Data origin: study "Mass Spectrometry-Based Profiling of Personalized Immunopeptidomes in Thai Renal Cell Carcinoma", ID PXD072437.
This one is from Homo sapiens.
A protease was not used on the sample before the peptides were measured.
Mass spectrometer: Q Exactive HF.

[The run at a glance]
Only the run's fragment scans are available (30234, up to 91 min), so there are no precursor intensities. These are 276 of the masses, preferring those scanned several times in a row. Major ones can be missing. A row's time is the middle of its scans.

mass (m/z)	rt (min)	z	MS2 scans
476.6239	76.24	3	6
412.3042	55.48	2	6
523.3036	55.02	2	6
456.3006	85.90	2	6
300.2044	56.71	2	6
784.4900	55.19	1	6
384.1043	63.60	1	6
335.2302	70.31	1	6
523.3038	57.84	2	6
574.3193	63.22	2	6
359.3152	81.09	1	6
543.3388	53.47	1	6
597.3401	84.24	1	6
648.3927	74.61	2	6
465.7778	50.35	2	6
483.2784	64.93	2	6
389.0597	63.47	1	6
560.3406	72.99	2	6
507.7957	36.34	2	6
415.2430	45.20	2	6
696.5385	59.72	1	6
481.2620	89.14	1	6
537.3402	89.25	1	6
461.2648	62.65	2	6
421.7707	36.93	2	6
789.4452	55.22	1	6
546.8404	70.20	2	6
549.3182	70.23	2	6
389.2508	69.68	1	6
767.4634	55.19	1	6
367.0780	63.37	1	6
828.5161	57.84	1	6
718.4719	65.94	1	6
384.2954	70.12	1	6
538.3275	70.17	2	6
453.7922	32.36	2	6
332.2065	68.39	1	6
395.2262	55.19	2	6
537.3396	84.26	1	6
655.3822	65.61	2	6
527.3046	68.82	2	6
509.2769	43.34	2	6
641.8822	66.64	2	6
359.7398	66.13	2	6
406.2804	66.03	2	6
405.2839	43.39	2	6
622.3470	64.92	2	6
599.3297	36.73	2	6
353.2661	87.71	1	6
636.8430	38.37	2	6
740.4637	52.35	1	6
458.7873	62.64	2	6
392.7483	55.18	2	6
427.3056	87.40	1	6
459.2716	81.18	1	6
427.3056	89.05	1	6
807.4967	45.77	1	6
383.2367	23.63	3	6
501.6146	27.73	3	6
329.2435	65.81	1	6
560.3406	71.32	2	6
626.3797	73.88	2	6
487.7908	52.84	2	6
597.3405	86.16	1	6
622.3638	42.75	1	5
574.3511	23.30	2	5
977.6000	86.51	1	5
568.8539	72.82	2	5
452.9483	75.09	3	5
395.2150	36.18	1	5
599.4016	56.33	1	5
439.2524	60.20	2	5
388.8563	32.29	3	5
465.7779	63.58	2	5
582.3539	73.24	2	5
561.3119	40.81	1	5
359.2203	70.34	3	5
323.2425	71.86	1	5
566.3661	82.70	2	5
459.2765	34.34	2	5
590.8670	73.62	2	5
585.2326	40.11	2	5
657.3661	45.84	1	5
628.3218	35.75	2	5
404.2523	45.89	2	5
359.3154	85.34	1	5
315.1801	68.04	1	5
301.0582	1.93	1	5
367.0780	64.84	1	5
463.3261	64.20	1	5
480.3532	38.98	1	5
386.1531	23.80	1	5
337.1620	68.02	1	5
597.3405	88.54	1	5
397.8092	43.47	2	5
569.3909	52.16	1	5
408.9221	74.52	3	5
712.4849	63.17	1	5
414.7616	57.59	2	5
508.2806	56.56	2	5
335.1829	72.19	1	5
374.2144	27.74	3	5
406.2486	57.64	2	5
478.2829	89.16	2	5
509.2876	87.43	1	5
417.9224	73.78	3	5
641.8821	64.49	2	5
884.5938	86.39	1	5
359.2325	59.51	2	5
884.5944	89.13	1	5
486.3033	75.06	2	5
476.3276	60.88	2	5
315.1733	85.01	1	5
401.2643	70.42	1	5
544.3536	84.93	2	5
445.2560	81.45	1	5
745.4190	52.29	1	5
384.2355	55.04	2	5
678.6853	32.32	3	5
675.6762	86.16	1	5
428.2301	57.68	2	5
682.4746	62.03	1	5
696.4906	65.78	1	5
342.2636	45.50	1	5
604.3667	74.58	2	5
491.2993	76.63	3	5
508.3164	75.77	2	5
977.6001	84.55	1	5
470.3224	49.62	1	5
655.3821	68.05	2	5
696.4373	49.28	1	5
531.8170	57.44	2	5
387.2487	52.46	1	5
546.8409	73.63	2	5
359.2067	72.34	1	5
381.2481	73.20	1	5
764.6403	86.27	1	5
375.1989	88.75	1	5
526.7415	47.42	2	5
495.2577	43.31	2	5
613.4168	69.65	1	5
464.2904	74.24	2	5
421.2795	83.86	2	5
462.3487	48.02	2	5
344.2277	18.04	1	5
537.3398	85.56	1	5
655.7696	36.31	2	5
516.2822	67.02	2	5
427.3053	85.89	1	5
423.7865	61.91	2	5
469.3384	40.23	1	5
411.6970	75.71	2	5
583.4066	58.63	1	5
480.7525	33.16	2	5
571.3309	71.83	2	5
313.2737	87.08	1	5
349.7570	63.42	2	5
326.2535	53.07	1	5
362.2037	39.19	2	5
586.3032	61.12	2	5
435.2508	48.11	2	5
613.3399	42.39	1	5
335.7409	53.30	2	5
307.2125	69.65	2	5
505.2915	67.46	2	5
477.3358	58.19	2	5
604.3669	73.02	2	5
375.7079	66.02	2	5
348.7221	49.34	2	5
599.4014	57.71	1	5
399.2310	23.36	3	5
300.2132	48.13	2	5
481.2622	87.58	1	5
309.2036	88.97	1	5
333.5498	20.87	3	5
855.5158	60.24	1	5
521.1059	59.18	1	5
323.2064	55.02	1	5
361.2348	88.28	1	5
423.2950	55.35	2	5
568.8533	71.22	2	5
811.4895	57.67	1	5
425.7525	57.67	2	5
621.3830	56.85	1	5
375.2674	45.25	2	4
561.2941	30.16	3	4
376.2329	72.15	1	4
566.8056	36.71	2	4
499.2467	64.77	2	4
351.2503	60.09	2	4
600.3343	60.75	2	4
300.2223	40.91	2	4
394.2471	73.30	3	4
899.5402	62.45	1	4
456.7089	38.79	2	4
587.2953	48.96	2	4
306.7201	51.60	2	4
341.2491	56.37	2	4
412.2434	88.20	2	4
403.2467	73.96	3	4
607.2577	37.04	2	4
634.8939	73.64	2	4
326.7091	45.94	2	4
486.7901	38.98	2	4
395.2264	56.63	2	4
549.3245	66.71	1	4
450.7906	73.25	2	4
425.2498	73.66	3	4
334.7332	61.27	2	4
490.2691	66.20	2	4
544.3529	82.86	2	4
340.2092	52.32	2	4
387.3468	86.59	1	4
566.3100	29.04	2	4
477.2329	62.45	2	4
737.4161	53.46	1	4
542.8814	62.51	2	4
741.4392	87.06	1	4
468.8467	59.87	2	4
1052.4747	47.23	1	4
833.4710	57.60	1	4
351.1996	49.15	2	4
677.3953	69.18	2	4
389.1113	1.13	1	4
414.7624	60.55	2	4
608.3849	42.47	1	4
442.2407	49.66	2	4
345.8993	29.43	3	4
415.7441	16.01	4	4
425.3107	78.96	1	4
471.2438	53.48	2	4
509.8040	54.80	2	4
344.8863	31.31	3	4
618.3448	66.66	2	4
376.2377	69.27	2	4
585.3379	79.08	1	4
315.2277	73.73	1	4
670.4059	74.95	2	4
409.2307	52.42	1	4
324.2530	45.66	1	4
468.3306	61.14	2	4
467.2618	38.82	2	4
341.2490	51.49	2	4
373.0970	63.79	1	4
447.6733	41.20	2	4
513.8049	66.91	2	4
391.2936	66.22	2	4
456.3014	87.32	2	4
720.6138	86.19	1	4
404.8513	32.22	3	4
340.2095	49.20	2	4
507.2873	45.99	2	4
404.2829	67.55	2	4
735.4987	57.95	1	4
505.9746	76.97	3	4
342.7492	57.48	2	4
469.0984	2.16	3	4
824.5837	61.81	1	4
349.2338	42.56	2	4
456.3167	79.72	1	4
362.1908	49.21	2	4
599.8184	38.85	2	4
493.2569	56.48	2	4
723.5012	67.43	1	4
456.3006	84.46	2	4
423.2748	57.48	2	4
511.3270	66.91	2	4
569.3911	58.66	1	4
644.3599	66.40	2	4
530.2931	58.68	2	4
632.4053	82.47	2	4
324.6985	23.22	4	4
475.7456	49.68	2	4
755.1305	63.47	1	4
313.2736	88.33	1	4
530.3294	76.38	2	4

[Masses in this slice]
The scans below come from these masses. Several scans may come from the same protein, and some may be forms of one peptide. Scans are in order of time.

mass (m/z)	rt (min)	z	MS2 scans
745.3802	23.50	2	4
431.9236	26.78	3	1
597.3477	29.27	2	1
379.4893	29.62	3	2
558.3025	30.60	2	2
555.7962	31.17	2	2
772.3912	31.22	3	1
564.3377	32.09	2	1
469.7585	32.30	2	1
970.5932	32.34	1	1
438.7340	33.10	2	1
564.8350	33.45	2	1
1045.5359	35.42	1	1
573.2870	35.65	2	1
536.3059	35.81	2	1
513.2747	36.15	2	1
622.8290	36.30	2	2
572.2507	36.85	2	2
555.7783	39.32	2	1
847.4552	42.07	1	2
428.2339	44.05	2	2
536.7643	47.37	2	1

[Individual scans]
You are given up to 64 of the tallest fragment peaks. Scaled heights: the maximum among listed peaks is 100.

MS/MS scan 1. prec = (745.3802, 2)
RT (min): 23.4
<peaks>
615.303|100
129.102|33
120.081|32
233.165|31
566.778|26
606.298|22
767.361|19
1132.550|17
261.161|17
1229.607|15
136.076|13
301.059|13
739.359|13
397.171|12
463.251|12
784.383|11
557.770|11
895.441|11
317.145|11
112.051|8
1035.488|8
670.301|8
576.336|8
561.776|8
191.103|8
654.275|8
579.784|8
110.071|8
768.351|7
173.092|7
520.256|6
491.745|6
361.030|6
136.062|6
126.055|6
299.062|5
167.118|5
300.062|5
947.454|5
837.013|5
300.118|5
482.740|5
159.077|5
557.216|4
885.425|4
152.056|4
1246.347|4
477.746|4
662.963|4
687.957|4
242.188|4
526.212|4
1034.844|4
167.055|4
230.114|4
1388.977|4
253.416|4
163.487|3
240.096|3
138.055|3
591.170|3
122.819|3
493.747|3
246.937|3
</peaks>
Top candidate: IFPPSDEQLKSGTA
Probability correct: 90%
Matched peaks: 615.303 [y12++]; 120.081 [imm F]; 233.165 [a2]; 566.778 [y11++]; 606.298 [y12-H2O++]; 1132.550 [y11]; 261.161 [b2]; 1229.607 [y12]; 397.171 [int. PPSD]; 463.251 [y5]; 557.770 [y11-H2O++]; 317.145 [y4-H2O]; 1035.488 [y10]; 670.301 [int. PSDEQL]; 576.336 [y6]; 191.103 [y2]; 654.275 [int. PPSDEQ]; 768.351 [b7-H2O]; 173.092 [y2-H2O]; 300.118 [int. PSD]; 159.077 [int. GT]; 557.216 [int. PSDEQ]; 242.188 [int. LK]; 526.212 [int. PPSDE]; 230.114 [y3-H2O]

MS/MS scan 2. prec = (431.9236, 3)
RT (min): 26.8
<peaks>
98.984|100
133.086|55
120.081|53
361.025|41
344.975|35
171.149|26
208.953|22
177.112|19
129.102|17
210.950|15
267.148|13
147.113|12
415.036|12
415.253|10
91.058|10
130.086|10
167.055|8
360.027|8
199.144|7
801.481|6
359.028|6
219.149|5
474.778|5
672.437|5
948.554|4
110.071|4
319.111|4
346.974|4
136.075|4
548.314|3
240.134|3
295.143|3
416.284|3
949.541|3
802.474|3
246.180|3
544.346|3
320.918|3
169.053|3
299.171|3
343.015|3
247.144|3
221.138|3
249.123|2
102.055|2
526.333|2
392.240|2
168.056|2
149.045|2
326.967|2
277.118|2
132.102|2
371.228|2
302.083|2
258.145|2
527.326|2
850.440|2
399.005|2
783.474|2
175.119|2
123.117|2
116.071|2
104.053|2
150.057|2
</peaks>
Top candidate: VVFFEKQGLVK
Probability correct: 99%
Matched peaks: 120.081 [imm F]; 171.149 [a2]; 129.102 [y1-H2O]; 147.113 [y1]; 130.086 [y1-NH3]; 199.144 [b2]; 801.481 [y7]; 474.778 [y8++]; 672.437 [y6]; 948.554 [y8]; 548.314 [y9++]; 416.284 [y4]; 246.180 [y2]; 544.346 [y5]; 299.171 [int. QGL]; 102.055 [imm E]; 392.240 [y7-H2O++]; 527.326 [y5-NH3]; 783.474 [y7-H2O]

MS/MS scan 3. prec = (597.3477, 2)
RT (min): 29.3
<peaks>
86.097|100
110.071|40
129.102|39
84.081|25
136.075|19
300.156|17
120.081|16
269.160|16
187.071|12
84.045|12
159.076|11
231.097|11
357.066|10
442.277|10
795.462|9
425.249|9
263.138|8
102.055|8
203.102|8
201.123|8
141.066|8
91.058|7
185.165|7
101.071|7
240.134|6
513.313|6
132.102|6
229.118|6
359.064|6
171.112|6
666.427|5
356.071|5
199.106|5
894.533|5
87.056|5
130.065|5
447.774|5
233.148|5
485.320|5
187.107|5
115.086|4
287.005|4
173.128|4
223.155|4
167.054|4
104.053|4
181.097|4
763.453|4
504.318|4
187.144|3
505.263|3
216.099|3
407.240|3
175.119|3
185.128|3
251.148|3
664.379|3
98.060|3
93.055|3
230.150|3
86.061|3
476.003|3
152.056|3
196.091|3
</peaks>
Top candidate: GEIVEKIGVHL
Probability correct: 99%
Matched peaks: 86.097 [imm L/I]; 110.071 [imm H]; 84.081 [imm K-NH3]; 300.156 [b3]; 269.160 [y2]; 187.071 [b2]; 84.045 [imm E-H2O]; 159.076 [a2]; 795.462 [y7]; 425.249 [y4]; 102.055 [imm E]; 201.123 [int. VE-CO]; 132.102 [y1]; 229.118 [int. VE]; 171.112 [int. IG]; 666.427 [y6]; 894.533 [y8]; 447.774 [y8++]; 504.318 [y9++]; 407.240 [y4-H2O]; 251.148 [y2-H2O]

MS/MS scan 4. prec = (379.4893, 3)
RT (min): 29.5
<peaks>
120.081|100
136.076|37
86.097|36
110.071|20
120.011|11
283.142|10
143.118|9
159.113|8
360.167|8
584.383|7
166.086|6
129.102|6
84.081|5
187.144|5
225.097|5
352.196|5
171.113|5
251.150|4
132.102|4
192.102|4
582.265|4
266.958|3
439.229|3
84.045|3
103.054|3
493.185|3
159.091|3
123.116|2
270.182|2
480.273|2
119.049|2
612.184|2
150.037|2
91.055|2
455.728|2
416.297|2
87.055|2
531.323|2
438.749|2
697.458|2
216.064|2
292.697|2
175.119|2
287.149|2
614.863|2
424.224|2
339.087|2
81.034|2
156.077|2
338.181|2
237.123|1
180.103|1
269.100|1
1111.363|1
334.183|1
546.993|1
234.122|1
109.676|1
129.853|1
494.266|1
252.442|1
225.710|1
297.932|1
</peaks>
Top candidate: not identified

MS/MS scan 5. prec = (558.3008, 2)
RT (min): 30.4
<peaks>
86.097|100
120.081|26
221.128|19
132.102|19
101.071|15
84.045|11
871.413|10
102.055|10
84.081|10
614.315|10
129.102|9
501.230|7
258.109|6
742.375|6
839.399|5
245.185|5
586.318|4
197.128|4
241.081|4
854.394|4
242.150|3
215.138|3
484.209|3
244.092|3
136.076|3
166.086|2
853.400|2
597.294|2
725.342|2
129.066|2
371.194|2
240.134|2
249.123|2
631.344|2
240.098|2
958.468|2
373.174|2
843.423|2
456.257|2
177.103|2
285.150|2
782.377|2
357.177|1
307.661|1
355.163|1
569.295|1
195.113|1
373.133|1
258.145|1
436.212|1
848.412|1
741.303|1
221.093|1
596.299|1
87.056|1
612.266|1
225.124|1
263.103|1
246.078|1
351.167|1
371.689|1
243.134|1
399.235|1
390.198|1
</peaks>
Top candidate: KEDQIQEIL
Probability correct: 99%
Matched peaks: 86.097 [imm L/I]; 132.102 [y1]; 101.071 [imm Q]; 84.045 [imm E-H2O]; 871.413 [b7]; 102.055 [imm E]; 84.081 [imm K-NH3]; 614.315 [b5]; 501.230 [b4]; 258.109 [int. QE]; 742.375 [b6]; 245.185 [y2]; 586.318 [a5]; 854.394 [b7-NH3]; 242.150 [int. QI]; 215.138 [int. EI-CO]; 484.209 [b4-NH3]; 244.092 [int. DQ]; 853.400 [b7-H2O]; 597.294 [b5-NH3]; 725.342 [b6-NH3]; 371.194 [int. IQE]; 240.134 [b2-H2O]; 240.098 [int. QE-H2O]; 373.174 [b3]; 843.423 [a7]; 357.177 [int. DQI]; 307.661 [b5++]; 355.163 [b3-H2O]; 373.133 [int. EDQ]; 258.145 [b2]; 436.212 [b7++]; 596.299 [b5-H2O]; 225.124 [int. EI-H2O]; 371.689 [b6++]; 243.134 [int. EI]

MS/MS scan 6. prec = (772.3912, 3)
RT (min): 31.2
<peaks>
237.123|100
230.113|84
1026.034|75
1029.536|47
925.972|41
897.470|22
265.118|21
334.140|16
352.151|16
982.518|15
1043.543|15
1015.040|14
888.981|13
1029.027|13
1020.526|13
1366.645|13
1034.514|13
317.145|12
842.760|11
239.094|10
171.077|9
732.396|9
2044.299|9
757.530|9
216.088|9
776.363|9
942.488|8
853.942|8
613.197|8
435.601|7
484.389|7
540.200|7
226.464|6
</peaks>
Top candidate: TYSLGSALRPSTSRSLYASSPGG
Probability correct: 90%
Matched peaks: 237.123 [a2]; 230.113 [y3]; 1026.034 [y21++]; 1029.536 [b10-NH3]; 925.972 [y19++]; 897.470 [y18++]; 265.118 [b2]; 334.140 [b3-H2O]; 352.151 [b3]; 982.518 [y20++]; 1043.543 [b20++]; 1366.645 [y14]; 1034.514 [b20-H2O++]; 317.145 [y4]; 853.942 [y17++]

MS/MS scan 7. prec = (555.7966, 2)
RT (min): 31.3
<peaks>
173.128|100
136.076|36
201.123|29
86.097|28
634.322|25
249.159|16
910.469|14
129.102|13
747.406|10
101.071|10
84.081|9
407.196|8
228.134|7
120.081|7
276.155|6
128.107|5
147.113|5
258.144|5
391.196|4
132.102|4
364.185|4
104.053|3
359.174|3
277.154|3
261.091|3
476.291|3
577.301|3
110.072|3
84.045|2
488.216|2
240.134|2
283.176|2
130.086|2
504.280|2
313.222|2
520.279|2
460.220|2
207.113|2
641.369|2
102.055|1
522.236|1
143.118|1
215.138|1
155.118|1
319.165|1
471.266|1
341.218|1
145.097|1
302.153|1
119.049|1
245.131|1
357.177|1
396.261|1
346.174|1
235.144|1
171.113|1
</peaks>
Top candidate: TVYIGGLMEK
Probability correct: 99%
Matched peaks: 173.128 [a2]; 136.076 [imm Y]; 201.123 [b2]; 86.097 [imm L/I]; 634.322 [y6]; 249.159 [int. YI-CO]; 910.469 [y8]; 129.102 [y1-H2O]; 747.406 [y7]; 84.081 [imm K-NH3]; 407.196 [y3]; 228.134 [int. IGG]; 276.155 [y2]; 147.113 [y1]; 258.144 [y2-H2O]; 391.196 [int. YIGG]; 364.185 [b3]; 104.053 [imm M]; 359.174 [int. GGLM]; 277.154 [int. YI]; 261.091 [int. ME]; 577.301 [y5]; 84.045 [imm E-H2O]; 130.086 [y1-NH3]; 520.279 [y4]; 102.055 [imm E]; 143.118 [int. IG-CO]; 341.218 [int. IGGL]; 302.153 [int. GLM]; 245.131 [int. LM]; 346.174 [b3-H2O]; 171.113 [int. IG]

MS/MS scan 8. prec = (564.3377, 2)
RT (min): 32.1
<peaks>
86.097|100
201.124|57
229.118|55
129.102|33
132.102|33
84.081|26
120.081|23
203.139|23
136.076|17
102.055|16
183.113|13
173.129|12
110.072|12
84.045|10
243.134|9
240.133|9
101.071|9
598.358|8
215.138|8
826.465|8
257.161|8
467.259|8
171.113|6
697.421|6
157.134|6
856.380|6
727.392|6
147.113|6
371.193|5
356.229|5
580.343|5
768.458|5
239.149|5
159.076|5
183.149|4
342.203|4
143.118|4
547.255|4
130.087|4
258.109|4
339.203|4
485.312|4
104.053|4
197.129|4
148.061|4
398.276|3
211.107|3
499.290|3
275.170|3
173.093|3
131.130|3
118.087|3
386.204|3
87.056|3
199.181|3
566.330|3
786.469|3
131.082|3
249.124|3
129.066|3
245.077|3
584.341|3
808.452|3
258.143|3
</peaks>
Top candidate: VEIEQKVVAL
Probability correct: 99%
Matched peaks: 86.097 [imm L/I]; 201.124 [a2]; 229.118 [b2]; 132.102 [y1]; 84.081 [imm K-NH3]; 203.139 [y2]; 102.055 [imm E]; 84.045 [imm E-H2O]; 243.134 [int. EI]; 101.071 [imm Q]; 215.138 [int. EI-CO]; 826.465 [b7]; 257.161 [int. QK]; 171.113 [int. VA]; 727.392 [b6]; 371.193 [int. IEQ]; 356.229 [int. QKV]; 768.458 [y7-H2O]; 342.203 [b3]; 143.118 [int. VA-CO]; 258.109 [int. EQ]; 398.276 [int. KVVA]; 211.107 [b2-H2O]; 499.290 [int. IEQK]; 386.204 [int. EQK]; 786.469 [y7]; 808.452 [b7-H2O]

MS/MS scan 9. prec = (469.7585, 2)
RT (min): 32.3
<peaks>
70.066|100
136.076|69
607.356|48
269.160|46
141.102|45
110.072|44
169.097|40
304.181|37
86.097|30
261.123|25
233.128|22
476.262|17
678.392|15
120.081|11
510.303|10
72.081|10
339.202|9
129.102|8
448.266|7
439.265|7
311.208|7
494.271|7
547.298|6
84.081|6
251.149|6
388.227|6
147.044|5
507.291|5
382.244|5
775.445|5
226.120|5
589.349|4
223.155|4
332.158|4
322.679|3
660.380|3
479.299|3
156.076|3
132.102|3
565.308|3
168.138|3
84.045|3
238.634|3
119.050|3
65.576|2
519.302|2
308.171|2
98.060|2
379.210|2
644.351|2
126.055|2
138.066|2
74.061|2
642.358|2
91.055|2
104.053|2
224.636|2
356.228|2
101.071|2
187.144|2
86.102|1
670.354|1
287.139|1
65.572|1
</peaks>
Top candidate: YPAPAGLHI
Probability correct: 99%
Matched peaks: 70.066 [imm P]; 136.076 [imm Y]; 607.356 [y6]; 269.160 [y2]; 141.102 [int. PA-CO]; 110.072 [imm H]; 169.097 [int. PA]; 304.181 [y6++]; 86.097 [imm L/I]; 261.123 [b2]; 233.128 [a2]; 476.262 [int. PAGLH]; 678.392 [y7]; 510.303 [y5]; 339.202 [int. PAGL]; 439.265 [y4]; 251.149 [y2-H2O]; 388.227 [y8++]; 507.291 [int. PAPAGL]; 382.244 [y3]; 775.445 [y8]; 226.120 [int. PAG]; 332.158 [b3]; 132.102 [y1]; 308.171 [int. GLH]; 379.210 [int. AGLH]; 642.358 [a7]; 670.354 [b7]

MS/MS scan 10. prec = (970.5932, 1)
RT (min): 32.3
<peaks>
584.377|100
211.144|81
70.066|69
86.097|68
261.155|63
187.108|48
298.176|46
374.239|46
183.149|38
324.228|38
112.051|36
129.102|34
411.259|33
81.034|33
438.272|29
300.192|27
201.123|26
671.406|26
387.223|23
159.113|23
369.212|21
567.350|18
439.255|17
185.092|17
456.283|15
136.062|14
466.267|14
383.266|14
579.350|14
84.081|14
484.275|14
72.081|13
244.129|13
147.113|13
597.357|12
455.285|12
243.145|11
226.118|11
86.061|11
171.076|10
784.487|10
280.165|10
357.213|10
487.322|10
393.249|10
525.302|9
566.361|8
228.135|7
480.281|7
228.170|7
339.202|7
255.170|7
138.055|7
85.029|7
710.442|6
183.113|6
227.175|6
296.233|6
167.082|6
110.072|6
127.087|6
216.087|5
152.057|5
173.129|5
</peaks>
Top candidate: SVLSPLLNK
Probability correct: 99%
Matched peaks: 584.377 [y5]; 211.144 [int. PL]; 70.066 [imm P]; 86.097 [imm L/I]; 261.155 [y2]; 187.108 [b2]; 298.176 [int. LSP]; 374.239 [y3]; 183.149 [int. PL-CO]; 324.228 [int. PLL]; 129.102 [y1-H2O]; 411.259 [int. LSPL]; 438.272 [int. PLLN]; 300.192 [b3]; 201.123 [int. LS]; 671.406 [y6]; 387.223 [b4]; 159.113 [a2]; 369.212 [b4-H2O]; 567.350 [y5-NH3]; 185.092 [int. SP]; 456.283 [a5]; 466.267 [b5-H2O]; 579.350 [b6-H2O]; 84.081 [imm K-NH3]; 484.275 [b5]; 72.081 [imm V]; 147.113 [y1]; 597.357 [b6]; 243.145 [y2-H2O]; 784.487 [y7]; 280.165 [int. LSP-H2O]; 487.322 [y4]; 228.135 [int. LN]; 710.442 [b7]; 183.113 [int. LS-H2O]; 227.175 [int. LL]; 167.082 [int. SP-H2O]; 173.129 [int. LS-CO]

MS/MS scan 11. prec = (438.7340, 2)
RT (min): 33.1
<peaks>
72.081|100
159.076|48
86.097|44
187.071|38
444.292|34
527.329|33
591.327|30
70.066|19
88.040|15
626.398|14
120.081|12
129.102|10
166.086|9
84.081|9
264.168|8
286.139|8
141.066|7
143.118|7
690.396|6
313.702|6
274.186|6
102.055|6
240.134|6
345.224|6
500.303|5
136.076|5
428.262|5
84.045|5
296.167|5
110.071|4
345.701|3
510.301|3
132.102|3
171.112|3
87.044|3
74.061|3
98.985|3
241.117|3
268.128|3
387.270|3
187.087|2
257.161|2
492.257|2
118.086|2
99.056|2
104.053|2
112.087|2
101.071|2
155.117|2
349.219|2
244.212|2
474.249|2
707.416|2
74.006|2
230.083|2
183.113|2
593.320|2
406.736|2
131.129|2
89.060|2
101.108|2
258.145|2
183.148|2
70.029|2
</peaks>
Top candidate: DAVM[Oxidation]GLRV
Probability correct: 99%
Matched peaks: 72.081 [imm V]; 159.076 [a2]; 86.097 [imm L/I]; 187.071 [b2]; 444.292 [y4]; 527.329 [y5-CH4SO]; 591.327 [y5]; 88.040 [a1]; 626.398 [y6-CH4SO]; 264.168 [y5-CH4SO++]; 286.139 [b3]; 143.118 [int. AV-CO]; 690.396 [y6]; 313.702 [y6-CH4SO++]; 274.186 [y2]; 296.167 [y5++]; 345.701 [y6++]; 171.112 [int. AV]; 268.128 [b3-H2O]; 387.270 [y3]; 257.161 [y2-NH3]; 118.086 [y1]; 104.053 [imm M]; 112.087 [imm R-NH3]; 474.249 [int. M[Oxidation]GLR]; 406.736 [prec-CH4SO++]; 258.145 [a3]

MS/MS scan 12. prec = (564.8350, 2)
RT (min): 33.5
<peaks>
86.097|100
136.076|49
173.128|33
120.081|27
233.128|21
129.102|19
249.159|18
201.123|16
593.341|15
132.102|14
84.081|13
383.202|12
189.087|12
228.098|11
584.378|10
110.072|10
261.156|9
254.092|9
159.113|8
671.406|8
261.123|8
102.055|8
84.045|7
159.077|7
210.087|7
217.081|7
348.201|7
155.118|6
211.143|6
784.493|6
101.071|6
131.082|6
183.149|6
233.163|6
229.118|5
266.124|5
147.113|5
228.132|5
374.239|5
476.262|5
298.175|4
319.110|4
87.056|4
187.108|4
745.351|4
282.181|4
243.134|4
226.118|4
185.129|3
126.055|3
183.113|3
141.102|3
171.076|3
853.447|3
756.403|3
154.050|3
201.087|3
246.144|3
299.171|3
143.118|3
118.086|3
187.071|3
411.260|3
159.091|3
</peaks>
Relative to scan 10, this peptide measures about 158.07 Da heavier. Shared peaks include that scan's y1, y2, y3, y5, y6 and y7.
Top candidate: ASSVLSPLLNK
Probability correct: 99%
Matched peaks: 86.097 [imm L/I]; 129.102 [y1-H2O]; 84.081 [imm K-NH3]; 228.098 [b3-H2O]; 584.378 [y5]; 261.156 [y2]; 671.406 [y6]; 159.077 [b2]; 784.493 [y7]; 131.082 [a2]; 147.113 [y1]; 374.239 [y3]; 298.175 [int. LSP]; 87.056 [imm N]; 411.260 [int. LSPL]

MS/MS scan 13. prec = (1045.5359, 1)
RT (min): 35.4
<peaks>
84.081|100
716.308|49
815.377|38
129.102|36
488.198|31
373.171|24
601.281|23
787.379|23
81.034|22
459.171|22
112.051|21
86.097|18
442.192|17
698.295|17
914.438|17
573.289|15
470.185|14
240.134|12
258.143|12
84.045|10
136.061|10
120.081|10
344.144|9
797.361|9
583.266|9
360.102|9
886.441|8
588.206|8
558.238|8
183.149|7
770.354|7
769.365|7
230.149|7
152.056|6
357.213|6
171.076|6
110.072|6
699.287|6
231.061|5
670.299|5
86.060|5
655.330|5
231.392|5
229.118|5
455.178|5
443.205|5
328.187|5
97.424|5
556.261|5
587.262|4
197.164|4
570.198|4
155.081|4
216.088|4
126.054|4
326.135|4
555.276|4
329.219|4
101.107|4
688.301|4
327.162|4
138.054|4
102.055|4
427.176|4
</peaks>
Top candidate: KEDDLDVVL
Probability correct: 90%
Matched peaks: 84.081 [imm K-NH3]; 716.308 [b6]; 815.377 [b7]; 488.198 [b4]; 373.171 [b3]; 601.281 [b5]; 787.379 [a7]; 459.171 [int. DDLD]; 86.097 [imm L/I]; 698.295 [b6-H2O]; 914.438 [b8]; 573.289 [a5]; 470.185 [b4-H2O]; 258.143 [b2]; 84.045 [imm E-H2O]; 344.144 [int. DDL]; 797.361 [b7-H2O]; 583.266 [b5-H2O]; 360.102 [int. EDD]; 230.149 [a2]; 699.287 [b6-NH3]; 328.187 [int. LDV]; 101.107 [a1]; 102.055 [imm E]

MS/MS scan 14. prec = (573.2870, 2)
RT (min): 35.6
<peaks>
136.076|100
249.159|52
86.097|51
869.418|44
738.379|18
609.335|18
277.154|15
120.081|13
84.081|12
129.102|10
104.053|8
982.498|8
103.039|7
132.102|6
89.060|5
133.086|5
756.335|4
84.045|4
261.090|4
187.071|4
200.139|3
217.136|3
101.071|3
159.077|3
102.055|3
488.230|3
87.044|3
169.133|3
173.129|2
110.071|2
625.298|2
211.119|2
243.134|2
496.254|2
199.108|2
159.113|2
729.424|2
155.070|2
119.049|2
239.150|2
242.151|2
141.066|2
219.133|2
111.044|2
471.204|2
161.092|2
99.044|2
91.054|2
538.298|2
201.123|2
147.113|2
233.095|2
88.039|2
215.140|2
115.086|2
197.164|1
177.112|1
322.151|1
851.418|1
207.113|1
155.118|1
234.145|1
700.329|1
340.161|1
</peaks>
Top candidate: YLMEARYSL
Probability correct: 99%
Matched peaks: 136.076 [imm Y]; 249.159 [a2]; 86.097 [imm L/I]; 869.418 [y7]; 738.379 [y6]; 609.335 [y5]; 277.154 [b2]; 104.053 [imm M]; 982.498 [y8]; 132.102 [y1]; 84.045 [imm E-H2O]; 261.090 [int. ME]; 102.055 [imm E]; 488.230 [int. MEAR]; 219.133 [y2]; 538.298 [y4]; 201.123 [y2-H2O]; 233.095 [int. ME-CO]

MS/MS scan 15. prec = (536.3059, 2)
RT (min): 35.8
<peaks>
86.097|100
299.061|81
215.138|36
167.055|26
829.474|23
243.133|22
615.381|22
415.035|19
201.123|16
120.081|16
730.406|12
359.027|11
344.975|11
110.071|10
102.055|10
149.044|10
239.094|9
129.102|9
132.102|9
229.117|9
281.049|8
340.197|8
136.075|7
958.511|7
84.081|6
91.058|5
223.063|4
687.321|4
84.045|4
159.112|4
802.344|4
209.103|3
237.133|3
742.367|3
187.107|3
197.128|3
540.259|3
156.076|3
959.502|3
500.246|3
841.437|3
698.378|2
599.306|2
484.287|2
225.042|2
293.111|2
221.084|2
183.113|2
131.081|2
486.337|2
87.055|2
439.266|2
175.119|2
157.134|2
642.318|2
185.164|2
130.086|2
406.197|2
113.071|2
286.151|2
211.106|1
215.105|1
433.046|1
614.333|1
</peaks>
Top candidate: LEVDERVVL
Probability correct: 99%
Matched peaks: 86.097 [imm L/I]; 215.138 [a2]; 829.474 [y7]; 243.133 [b2]; 615.381 [y5]; 201.123 [int. EV-CO]; 730.406 [y6]; 102.055 [imm E]; 132.102 [y1]; 229.117 [int. EV]; 958.511 [y8]; 84.045 [imm E-H2O]; 742.367 [b6]; 500.246 [int. VDER]; 841.437 [b7]; 484.287 [int. ERVV]; 486.337 [y4]; 286.151 [int. ER]; 211.106 [int. EV-H2O]

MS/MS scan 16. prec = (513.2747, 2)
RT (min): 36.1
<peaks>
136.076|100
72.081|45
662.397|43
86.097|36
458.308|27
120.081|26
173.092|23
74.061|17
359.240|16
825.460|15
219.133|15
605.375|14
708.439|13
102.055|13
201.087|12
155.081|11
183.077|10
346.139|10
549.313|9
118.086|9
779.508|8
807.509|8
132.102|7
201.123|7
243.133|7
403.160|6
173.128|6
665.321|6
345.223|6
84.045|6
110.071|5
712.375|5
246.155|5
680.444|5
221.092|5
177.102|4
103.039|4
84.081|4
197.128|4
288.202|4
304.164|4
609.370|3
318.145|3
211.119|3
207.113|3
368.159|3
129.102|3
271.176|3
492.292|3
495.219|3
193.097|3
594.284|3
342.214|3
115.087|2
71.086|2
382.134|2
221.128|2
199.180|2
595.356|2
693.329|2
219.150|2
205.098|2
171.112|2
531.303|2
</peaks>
Top candidate: EAYGFVARI
Probability correct: 99%
Matched peaks: 136.076 [imm Y]; 72.081 [imm V]; 662.397 [y6]; 86.097 [imm L/I]; 458.308 [y4]; 120.081 [imm F]; 173.092 [a2]; 359.240 [y3]; 825.460 [y7]; 605.375 [y5]; 102.055 [a1]; 201.087 [b2]; 183.077 [b2-H2O]; 346.139 [b3-H2O]; 132.102 [y1]; 403.160 [b4-H2O]; 84.045 [imm E-H2O]; 221.092 [int. YG]; 177.102 [int. GF-CO]; 288.202 [y2]; 304.164 [int. GFV]; 368.159 [int. YGF]; 271.176 [y2-NH3]; 193.097 [int. YG-CO]; 342.214 [y3-NH3]; 205.098 [int. GF]; 171.112 [int. VA]

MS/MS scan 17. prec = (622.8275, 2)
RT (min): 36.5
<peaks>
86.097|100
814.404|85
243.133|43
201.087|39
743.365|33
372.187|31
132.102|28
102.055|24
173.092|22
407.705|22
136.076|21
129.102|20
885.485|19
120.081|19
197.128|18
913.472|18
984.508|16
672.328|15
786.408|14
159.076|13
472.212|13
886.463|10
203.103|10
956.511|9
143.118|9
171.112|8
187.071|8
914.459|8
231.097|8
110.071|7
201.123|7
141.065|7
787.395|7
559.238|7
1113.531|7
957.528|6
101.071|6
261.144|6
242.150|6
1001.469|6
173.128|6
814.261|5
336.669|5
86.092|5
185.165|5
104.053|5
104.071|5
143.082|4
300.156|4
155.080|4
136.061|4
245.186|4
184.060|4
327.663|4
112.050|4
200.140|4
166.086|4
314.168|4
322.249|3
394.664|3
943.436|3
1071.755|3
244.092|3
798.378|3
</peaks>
Top candidate: READSIAAVAEL
Probability correct: 99%
Matched peaks: 86.097 [imm L/I]; 814.404 [b8]; 243.133 [y2-H2O]; 201.087 [int. EA]; 743.365 [b7]; 372.187 [b7++]; 132.102 [y1]; 102.055 [imm E]; 173.092 [int. EA-CO]; 407.705 [b8++]; 913.472 [b9]; 984.508 [b10]; 672.328 [b6]; 786.408 [a8]; 159.076 [int. AD-CO]; 472.212 [b4]; 956.511 [a10]; 143.118 [int. AV-CO]; 171.112 [int. AV]; 187.071 [int. AD]; 201.123 [int. SI]; 261.144 [y2]; 242.150 [int. AAV]; 173.128 [int. SI-CO]; 336.669 [b6++]; 143.082 [int. AA]; 300.156 [int. VAE]; 327.663 [b6-H2O++]; 314.168 [y3-H2O]

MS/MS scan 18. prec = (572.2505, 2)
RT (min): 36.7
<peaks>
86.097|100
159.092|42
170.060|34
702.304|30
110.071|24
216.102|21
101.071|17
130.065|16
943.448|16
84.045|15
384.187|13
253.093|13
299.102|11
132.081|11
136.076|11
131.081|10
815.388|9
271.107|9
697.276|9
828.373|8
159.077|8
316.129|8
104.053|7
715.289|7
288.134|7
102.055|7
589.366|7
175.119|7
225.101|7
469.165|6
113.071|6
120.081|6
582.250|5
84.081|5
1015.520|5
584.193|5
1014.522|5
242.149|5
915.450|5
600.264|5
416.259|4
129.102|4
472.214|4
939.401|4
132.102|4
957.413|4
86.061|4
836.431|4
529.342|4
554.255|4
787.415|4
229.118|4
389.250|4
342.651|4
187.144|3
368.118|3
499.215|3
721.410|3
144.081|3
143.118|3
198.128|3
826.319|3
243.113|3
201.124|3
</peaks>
Top candidate: WELDTDHDL
Probability correct: 99%
Matched peaks: 86.097 [imm L/I]; 159.092 [imm W]; 110.071 [imm H]; 84.045 [imm E-H2O]; 384.187 [y3]; 697.276 [y6-H2O]; 828.373 [y7]; 316.129 [b2]; 715.289 [y6]; 288.134 [a2]; 102.055 [imm E]; 469.165 [int. DTDH]; 582.250 [y5-H2O]; 600.264 [y5]; 939.401 [y8-H2O]; 132.102 [y1]; 957.413 [y8]; 229.118 [y2-H2O]; 368.118 [int. DHD]; 499.215 [y4]

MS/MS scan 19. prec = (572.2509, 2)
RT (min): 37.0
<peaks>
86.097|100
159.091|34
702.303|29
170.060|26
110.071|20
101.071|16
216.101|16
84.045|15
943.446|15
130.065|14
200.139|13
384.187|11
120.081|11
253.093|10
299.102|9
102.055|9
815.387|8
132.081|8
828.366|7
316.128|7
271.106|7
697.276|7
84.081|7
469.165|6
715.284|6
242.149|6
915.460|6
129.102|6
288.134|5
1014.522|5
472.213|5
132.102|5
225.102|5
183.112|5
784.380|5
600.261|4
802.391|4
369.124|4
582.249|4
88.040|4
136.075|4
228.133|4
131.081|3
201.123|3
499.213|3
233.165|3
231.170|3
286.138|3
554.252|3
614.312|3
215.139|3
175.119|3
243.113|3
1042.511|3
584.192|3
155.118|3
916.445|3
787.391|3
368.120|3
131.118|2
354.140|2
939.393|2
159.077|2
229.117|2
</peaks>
The same precursor as scan 18 and at about the same time. Shared peaks include that scan's b2, y1, y3, y4, y5, y6 and y7.
Top candidate: WELDTDHDL
Probability correct: 99%
Matched peaks: 86.097 [imm L/I]; 159.091 [imm W]; 110.071 [imm H]; 84.045 [imm E-H2O]; 384.187 [y3]; 102.055 [imm E]; 828.366 [y7]; 316.128 [b2]; 697.276 [y6-H2O]; 469.165 [int. DTDH]; 715.284 [y6]; 288.134 [a2]; 132.102 [y1]; 600.261 [y5]; 582.249 [y5-H2O]; 88.040 [imm D]; 499.213 [y4]; 368.120 [int. DHD]; 354.140 [int. TDH]; 939.393 [y8-H2O]; 229.117 [y2-H2O]

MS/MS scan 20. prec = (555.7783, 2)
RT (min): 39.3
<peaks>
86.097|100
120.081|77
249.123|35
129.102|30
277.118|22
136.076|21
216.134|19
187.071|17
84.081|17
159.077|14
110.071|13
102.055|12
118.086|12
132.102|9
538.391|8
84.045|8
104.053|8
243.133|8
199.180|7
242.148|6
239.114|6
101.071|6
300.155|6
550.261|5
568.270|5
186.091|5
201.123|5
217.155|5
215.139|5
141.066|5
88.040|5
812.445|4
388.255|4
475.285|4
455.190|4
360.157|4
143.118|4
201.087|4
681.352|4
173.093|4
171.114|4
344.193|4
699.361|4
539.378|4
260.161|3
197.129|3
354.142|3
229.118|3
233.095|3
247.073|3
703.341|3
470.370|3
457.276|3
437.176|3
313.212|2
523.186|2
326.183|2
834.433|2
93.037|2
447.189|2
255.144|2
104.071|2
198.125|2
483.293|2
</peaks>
Top candidate: FEMDISKQL
Probability correct: 99%
Matched peaks: 86.097 [imm L/I]; 120.081 [imm F]; 249.123 [a2]; 277.118 [b2]; 216.134 [int. SK]; 84.081 [imm K-NH3]; 102.055 [imm E]; 132.102 [y1]; 84.045 [imm E-H2O]; 104.053 [imm M]; 243.133 [y2-NH3]; 242.148 [y2-H2O]; 101.071 [imm Q]; 201.123 [int. IS]; 88.040 [imm D]; 388.255 [y3]; 475.285 [y4]; 360.157 [int. MDI]; 344.193 [int. SKQ]; 260.161 [y2]; 229.118 [int. DI]; 247.073 [int. MD]; 457.276 [y4-H2O]; 523.186 [b4]; 326.183 [int. SKQ-H2O]; 834.433 [y7]; 447.189 [int. MDIS]; 198.125 [int. SK-H2O]

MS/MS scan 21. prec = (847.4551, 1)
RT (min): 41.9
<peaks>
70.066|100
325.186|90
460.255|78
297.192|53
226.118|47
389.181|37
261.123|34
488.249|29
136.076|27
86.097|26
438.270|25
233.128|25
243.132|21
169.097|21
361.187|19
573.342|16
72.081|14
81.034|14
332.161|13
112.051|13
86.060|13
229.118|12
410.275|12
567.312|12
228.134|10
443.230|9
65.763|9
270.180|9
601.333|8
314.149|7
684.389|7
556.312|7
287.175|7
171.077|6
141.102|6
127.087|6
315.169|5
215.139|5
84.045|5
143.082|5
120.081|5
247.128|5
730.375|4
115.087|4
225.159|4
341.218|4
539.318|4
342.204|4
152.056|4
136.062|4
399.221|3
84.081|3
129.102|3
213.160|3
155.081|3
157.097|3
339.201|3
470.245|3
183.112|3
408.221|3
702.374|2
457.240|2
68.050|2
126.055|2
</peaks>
Top candidate: YPAGVLEV
Probability correct: 99%
Matched peaks: 70.066 [imm P]; 325.186 [int. PAGV]; 460.255 [a5]; 226.118 [int. PAG]; 389.181 [b4]; 261.123 [b2]; 488.249 [b5]; 136.076 [imm Y]; 86.097 [imm L/I]; 438.270 [int. PAGVL]; 233.128 [a2]; 361.187 [a4]; 573.342 [a6]; 72.081 [imm V]; 332.161 [b3]; 229.118 [y2-H2O]; 567.312 [int. PAGVLE]; 228.134 [int. AGV]; 270.180 [int. GVL]; 601.333 [b6]; 684.389 [y7]; 84.045 [imm E-H2O]; 247.128 [y2]; 730.375 [b7]; 341.218 [int. AGVL]; 342.204 [y3-H2O]; 399.221 [int. GVLE]

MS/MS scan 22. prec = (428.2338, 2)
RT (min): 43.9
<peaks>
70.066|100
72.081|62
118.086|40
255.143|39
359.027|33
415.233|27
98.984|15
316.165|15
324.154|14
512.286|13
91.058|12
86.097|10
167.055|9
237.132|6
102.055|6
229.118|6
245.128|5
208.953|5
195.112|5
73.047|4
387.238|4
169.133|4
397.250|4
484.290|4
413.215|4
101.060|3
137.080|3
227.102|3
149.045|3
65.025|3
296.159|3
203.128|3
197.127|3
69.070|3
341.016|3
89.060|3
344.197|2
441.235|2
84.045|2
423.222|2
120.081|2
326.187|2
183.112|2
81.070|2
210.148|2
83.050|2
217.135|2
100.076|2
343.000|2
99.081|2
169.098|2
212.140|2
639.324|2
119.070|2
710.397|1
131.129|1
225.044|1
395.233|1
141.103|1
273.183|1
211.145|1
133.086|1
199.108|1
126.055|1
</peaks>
Top candidate: VPFAPPEV
Probability correct: 95%
Matched peaks: 70.066 [imm P]; 72.081 [imm V]; 118.086 [y1]; 415.233 [b4]; 316.165 [int. PFA]; 324.154 [int. PPE]; 512.286 [b5]; 102.055 [imm E]; 229.118 [y2-H2O]; 245.128 [int. PF]; 195.112 [int. PP]; 387.238 [a4]; 169.133 [a2]; 484.290 [a5]; 413.215 [int. PFAP]; 227.102 [int. PE]; 197.127 [b2]; 344.197 [b3]; 441.235 [y4]; 84.045 [imm E-H2O]; 423.222 [y4-H2O]; 120.081 [imm F]; 326.187 [b3-H2O]; 217.135 [int. PF-CO]; 100.076 [y1-H2O]; 169.098 [int. AP]; 141.103 [int. AP-CO]; 199.108 [int. PE-CO]

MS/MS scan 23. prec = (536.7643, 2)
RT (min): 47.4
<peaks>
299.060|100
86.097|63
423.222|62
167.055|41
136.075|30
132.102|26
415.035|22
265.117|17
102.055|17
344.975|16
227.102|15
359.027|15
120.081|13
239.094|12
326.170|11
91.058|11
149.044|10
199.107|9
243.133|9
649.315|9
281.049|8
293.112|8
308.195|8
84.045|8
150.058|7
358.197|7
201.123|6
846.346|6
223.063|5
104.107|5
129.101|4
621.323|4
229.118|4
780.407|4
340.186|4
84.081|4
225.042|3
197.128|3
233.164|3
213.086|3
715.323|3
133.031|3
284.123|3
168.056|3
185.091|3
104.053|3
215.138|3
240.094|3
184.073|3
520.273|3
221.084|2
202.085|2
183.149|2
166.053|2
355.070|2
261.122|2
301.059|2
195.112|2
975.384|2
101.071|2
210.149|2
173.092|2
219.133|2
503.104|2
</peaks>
Top candidate: YEPPLDPEL
Probability correct: 85%
Runners-up: something unlisted (confidence 15%)
Matched peaks: 86.097 [imm L/I]; 423.222 [int. PPLD]; 136.075 [imm Y]; 132.102 [y1]; 265.117 [a2]; 102.055 [imm E]; 326.170 [int. PLD]; 243.133 [y2-H2O]; 649.315 [int. PPLDPE]; 293.112 [b2]; 308.195 [int. PPL]; 84.045 [imm E-H2O]; 358.197 [y3]; 780.407 [y7]; 340.186 [y3-H2O]; 715.323 [b6]; 520.273 [int. PPLDP]

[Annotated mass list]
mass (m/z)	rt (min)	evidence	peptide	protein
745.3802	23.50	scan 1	IFPPSDEQLKSGTA	IGKC (or a close relative)
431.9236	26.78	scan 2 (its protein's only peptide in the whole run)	VVFFEKQGLVK	SNRK (rests on one peptide)
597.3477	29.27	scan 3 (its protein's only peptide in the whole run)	GEIVEKIGVHL	POLR3C (rests on one peptide)
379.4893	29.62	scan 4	unknown	-
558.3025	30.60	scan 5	KEDQIQEIL	ZNF292
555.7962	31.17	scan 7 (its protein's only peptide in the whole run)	TVYIGGLMEK	UGT3A1 (rests on one peptide)
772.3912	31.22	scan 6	TYSLGSALRPSTSRSLYASSPGG	VIM
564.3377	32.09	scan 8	VEIEQKVVAL	SYNE1
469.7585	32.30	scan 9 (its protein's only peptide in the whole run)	YPAPAGLHI	FRMPD2 (rests on one peptide)
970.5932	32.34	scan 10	SVLSPLLNK	EPS8
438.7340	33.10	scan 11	DAVM[Oxidation]GLRV	VWF
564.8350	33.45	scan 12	ASSVLSPLLNK	EPS8
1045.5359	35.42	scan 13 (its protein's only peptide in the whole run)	KEDDLDVVL	EIF4ENIF1 (rests on one peptide)
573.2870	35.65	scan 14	YLMEARYSL	SYNE1
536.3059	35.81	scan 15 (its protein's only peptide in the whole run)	LEVDERVVL	OPLAH (rests on one peptide)
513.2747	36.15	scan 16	EAYGFVARI	VWF
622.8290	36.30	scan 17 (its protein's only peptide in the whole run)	READSIAAVAEL	EVI5 (rests on one peptide)
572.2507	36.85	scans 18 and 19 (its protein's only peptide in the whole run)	WELDTDHDL	PPP2R3A (or a close relative) (rests on one peptide)
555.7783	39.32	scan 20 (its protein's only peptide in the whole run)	FEMDISKQL	TBC1D4 (rests on one peptide)
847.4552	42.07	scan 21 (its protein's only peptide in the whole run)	YPAGVLEV	FAM246A (or a close relative) (rests on one peptide)
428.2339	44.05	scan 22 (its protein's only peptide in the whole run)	VPFAPPEV	Uncharacterized protein FLJ45252 (Q6ZSR9) (rests on one peptide)
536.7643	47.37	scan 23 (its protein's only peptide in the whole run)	YEPPLDPEL	PHF10 (rests on one peptide)

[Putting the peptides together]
- Scans 8 and 14: 2 peptides of Nesprin-1 (SYNE1, Q8NF91). These scans cover residues 6131-6140 and 7145-7153 of its 8797 residues.
- Scans 10 and 12: 2 peptides of Epidermal growth factor receptor kinase substrate 8 (EPS8, Q12929). These scans cover residues 378-388 of its 822 residues.
- Scans 11 and 16: 2 peptides of von Willebrand factor (VWF, P04275). These scans cover residues 132-140 and 2458-2465 of its 2813 residues.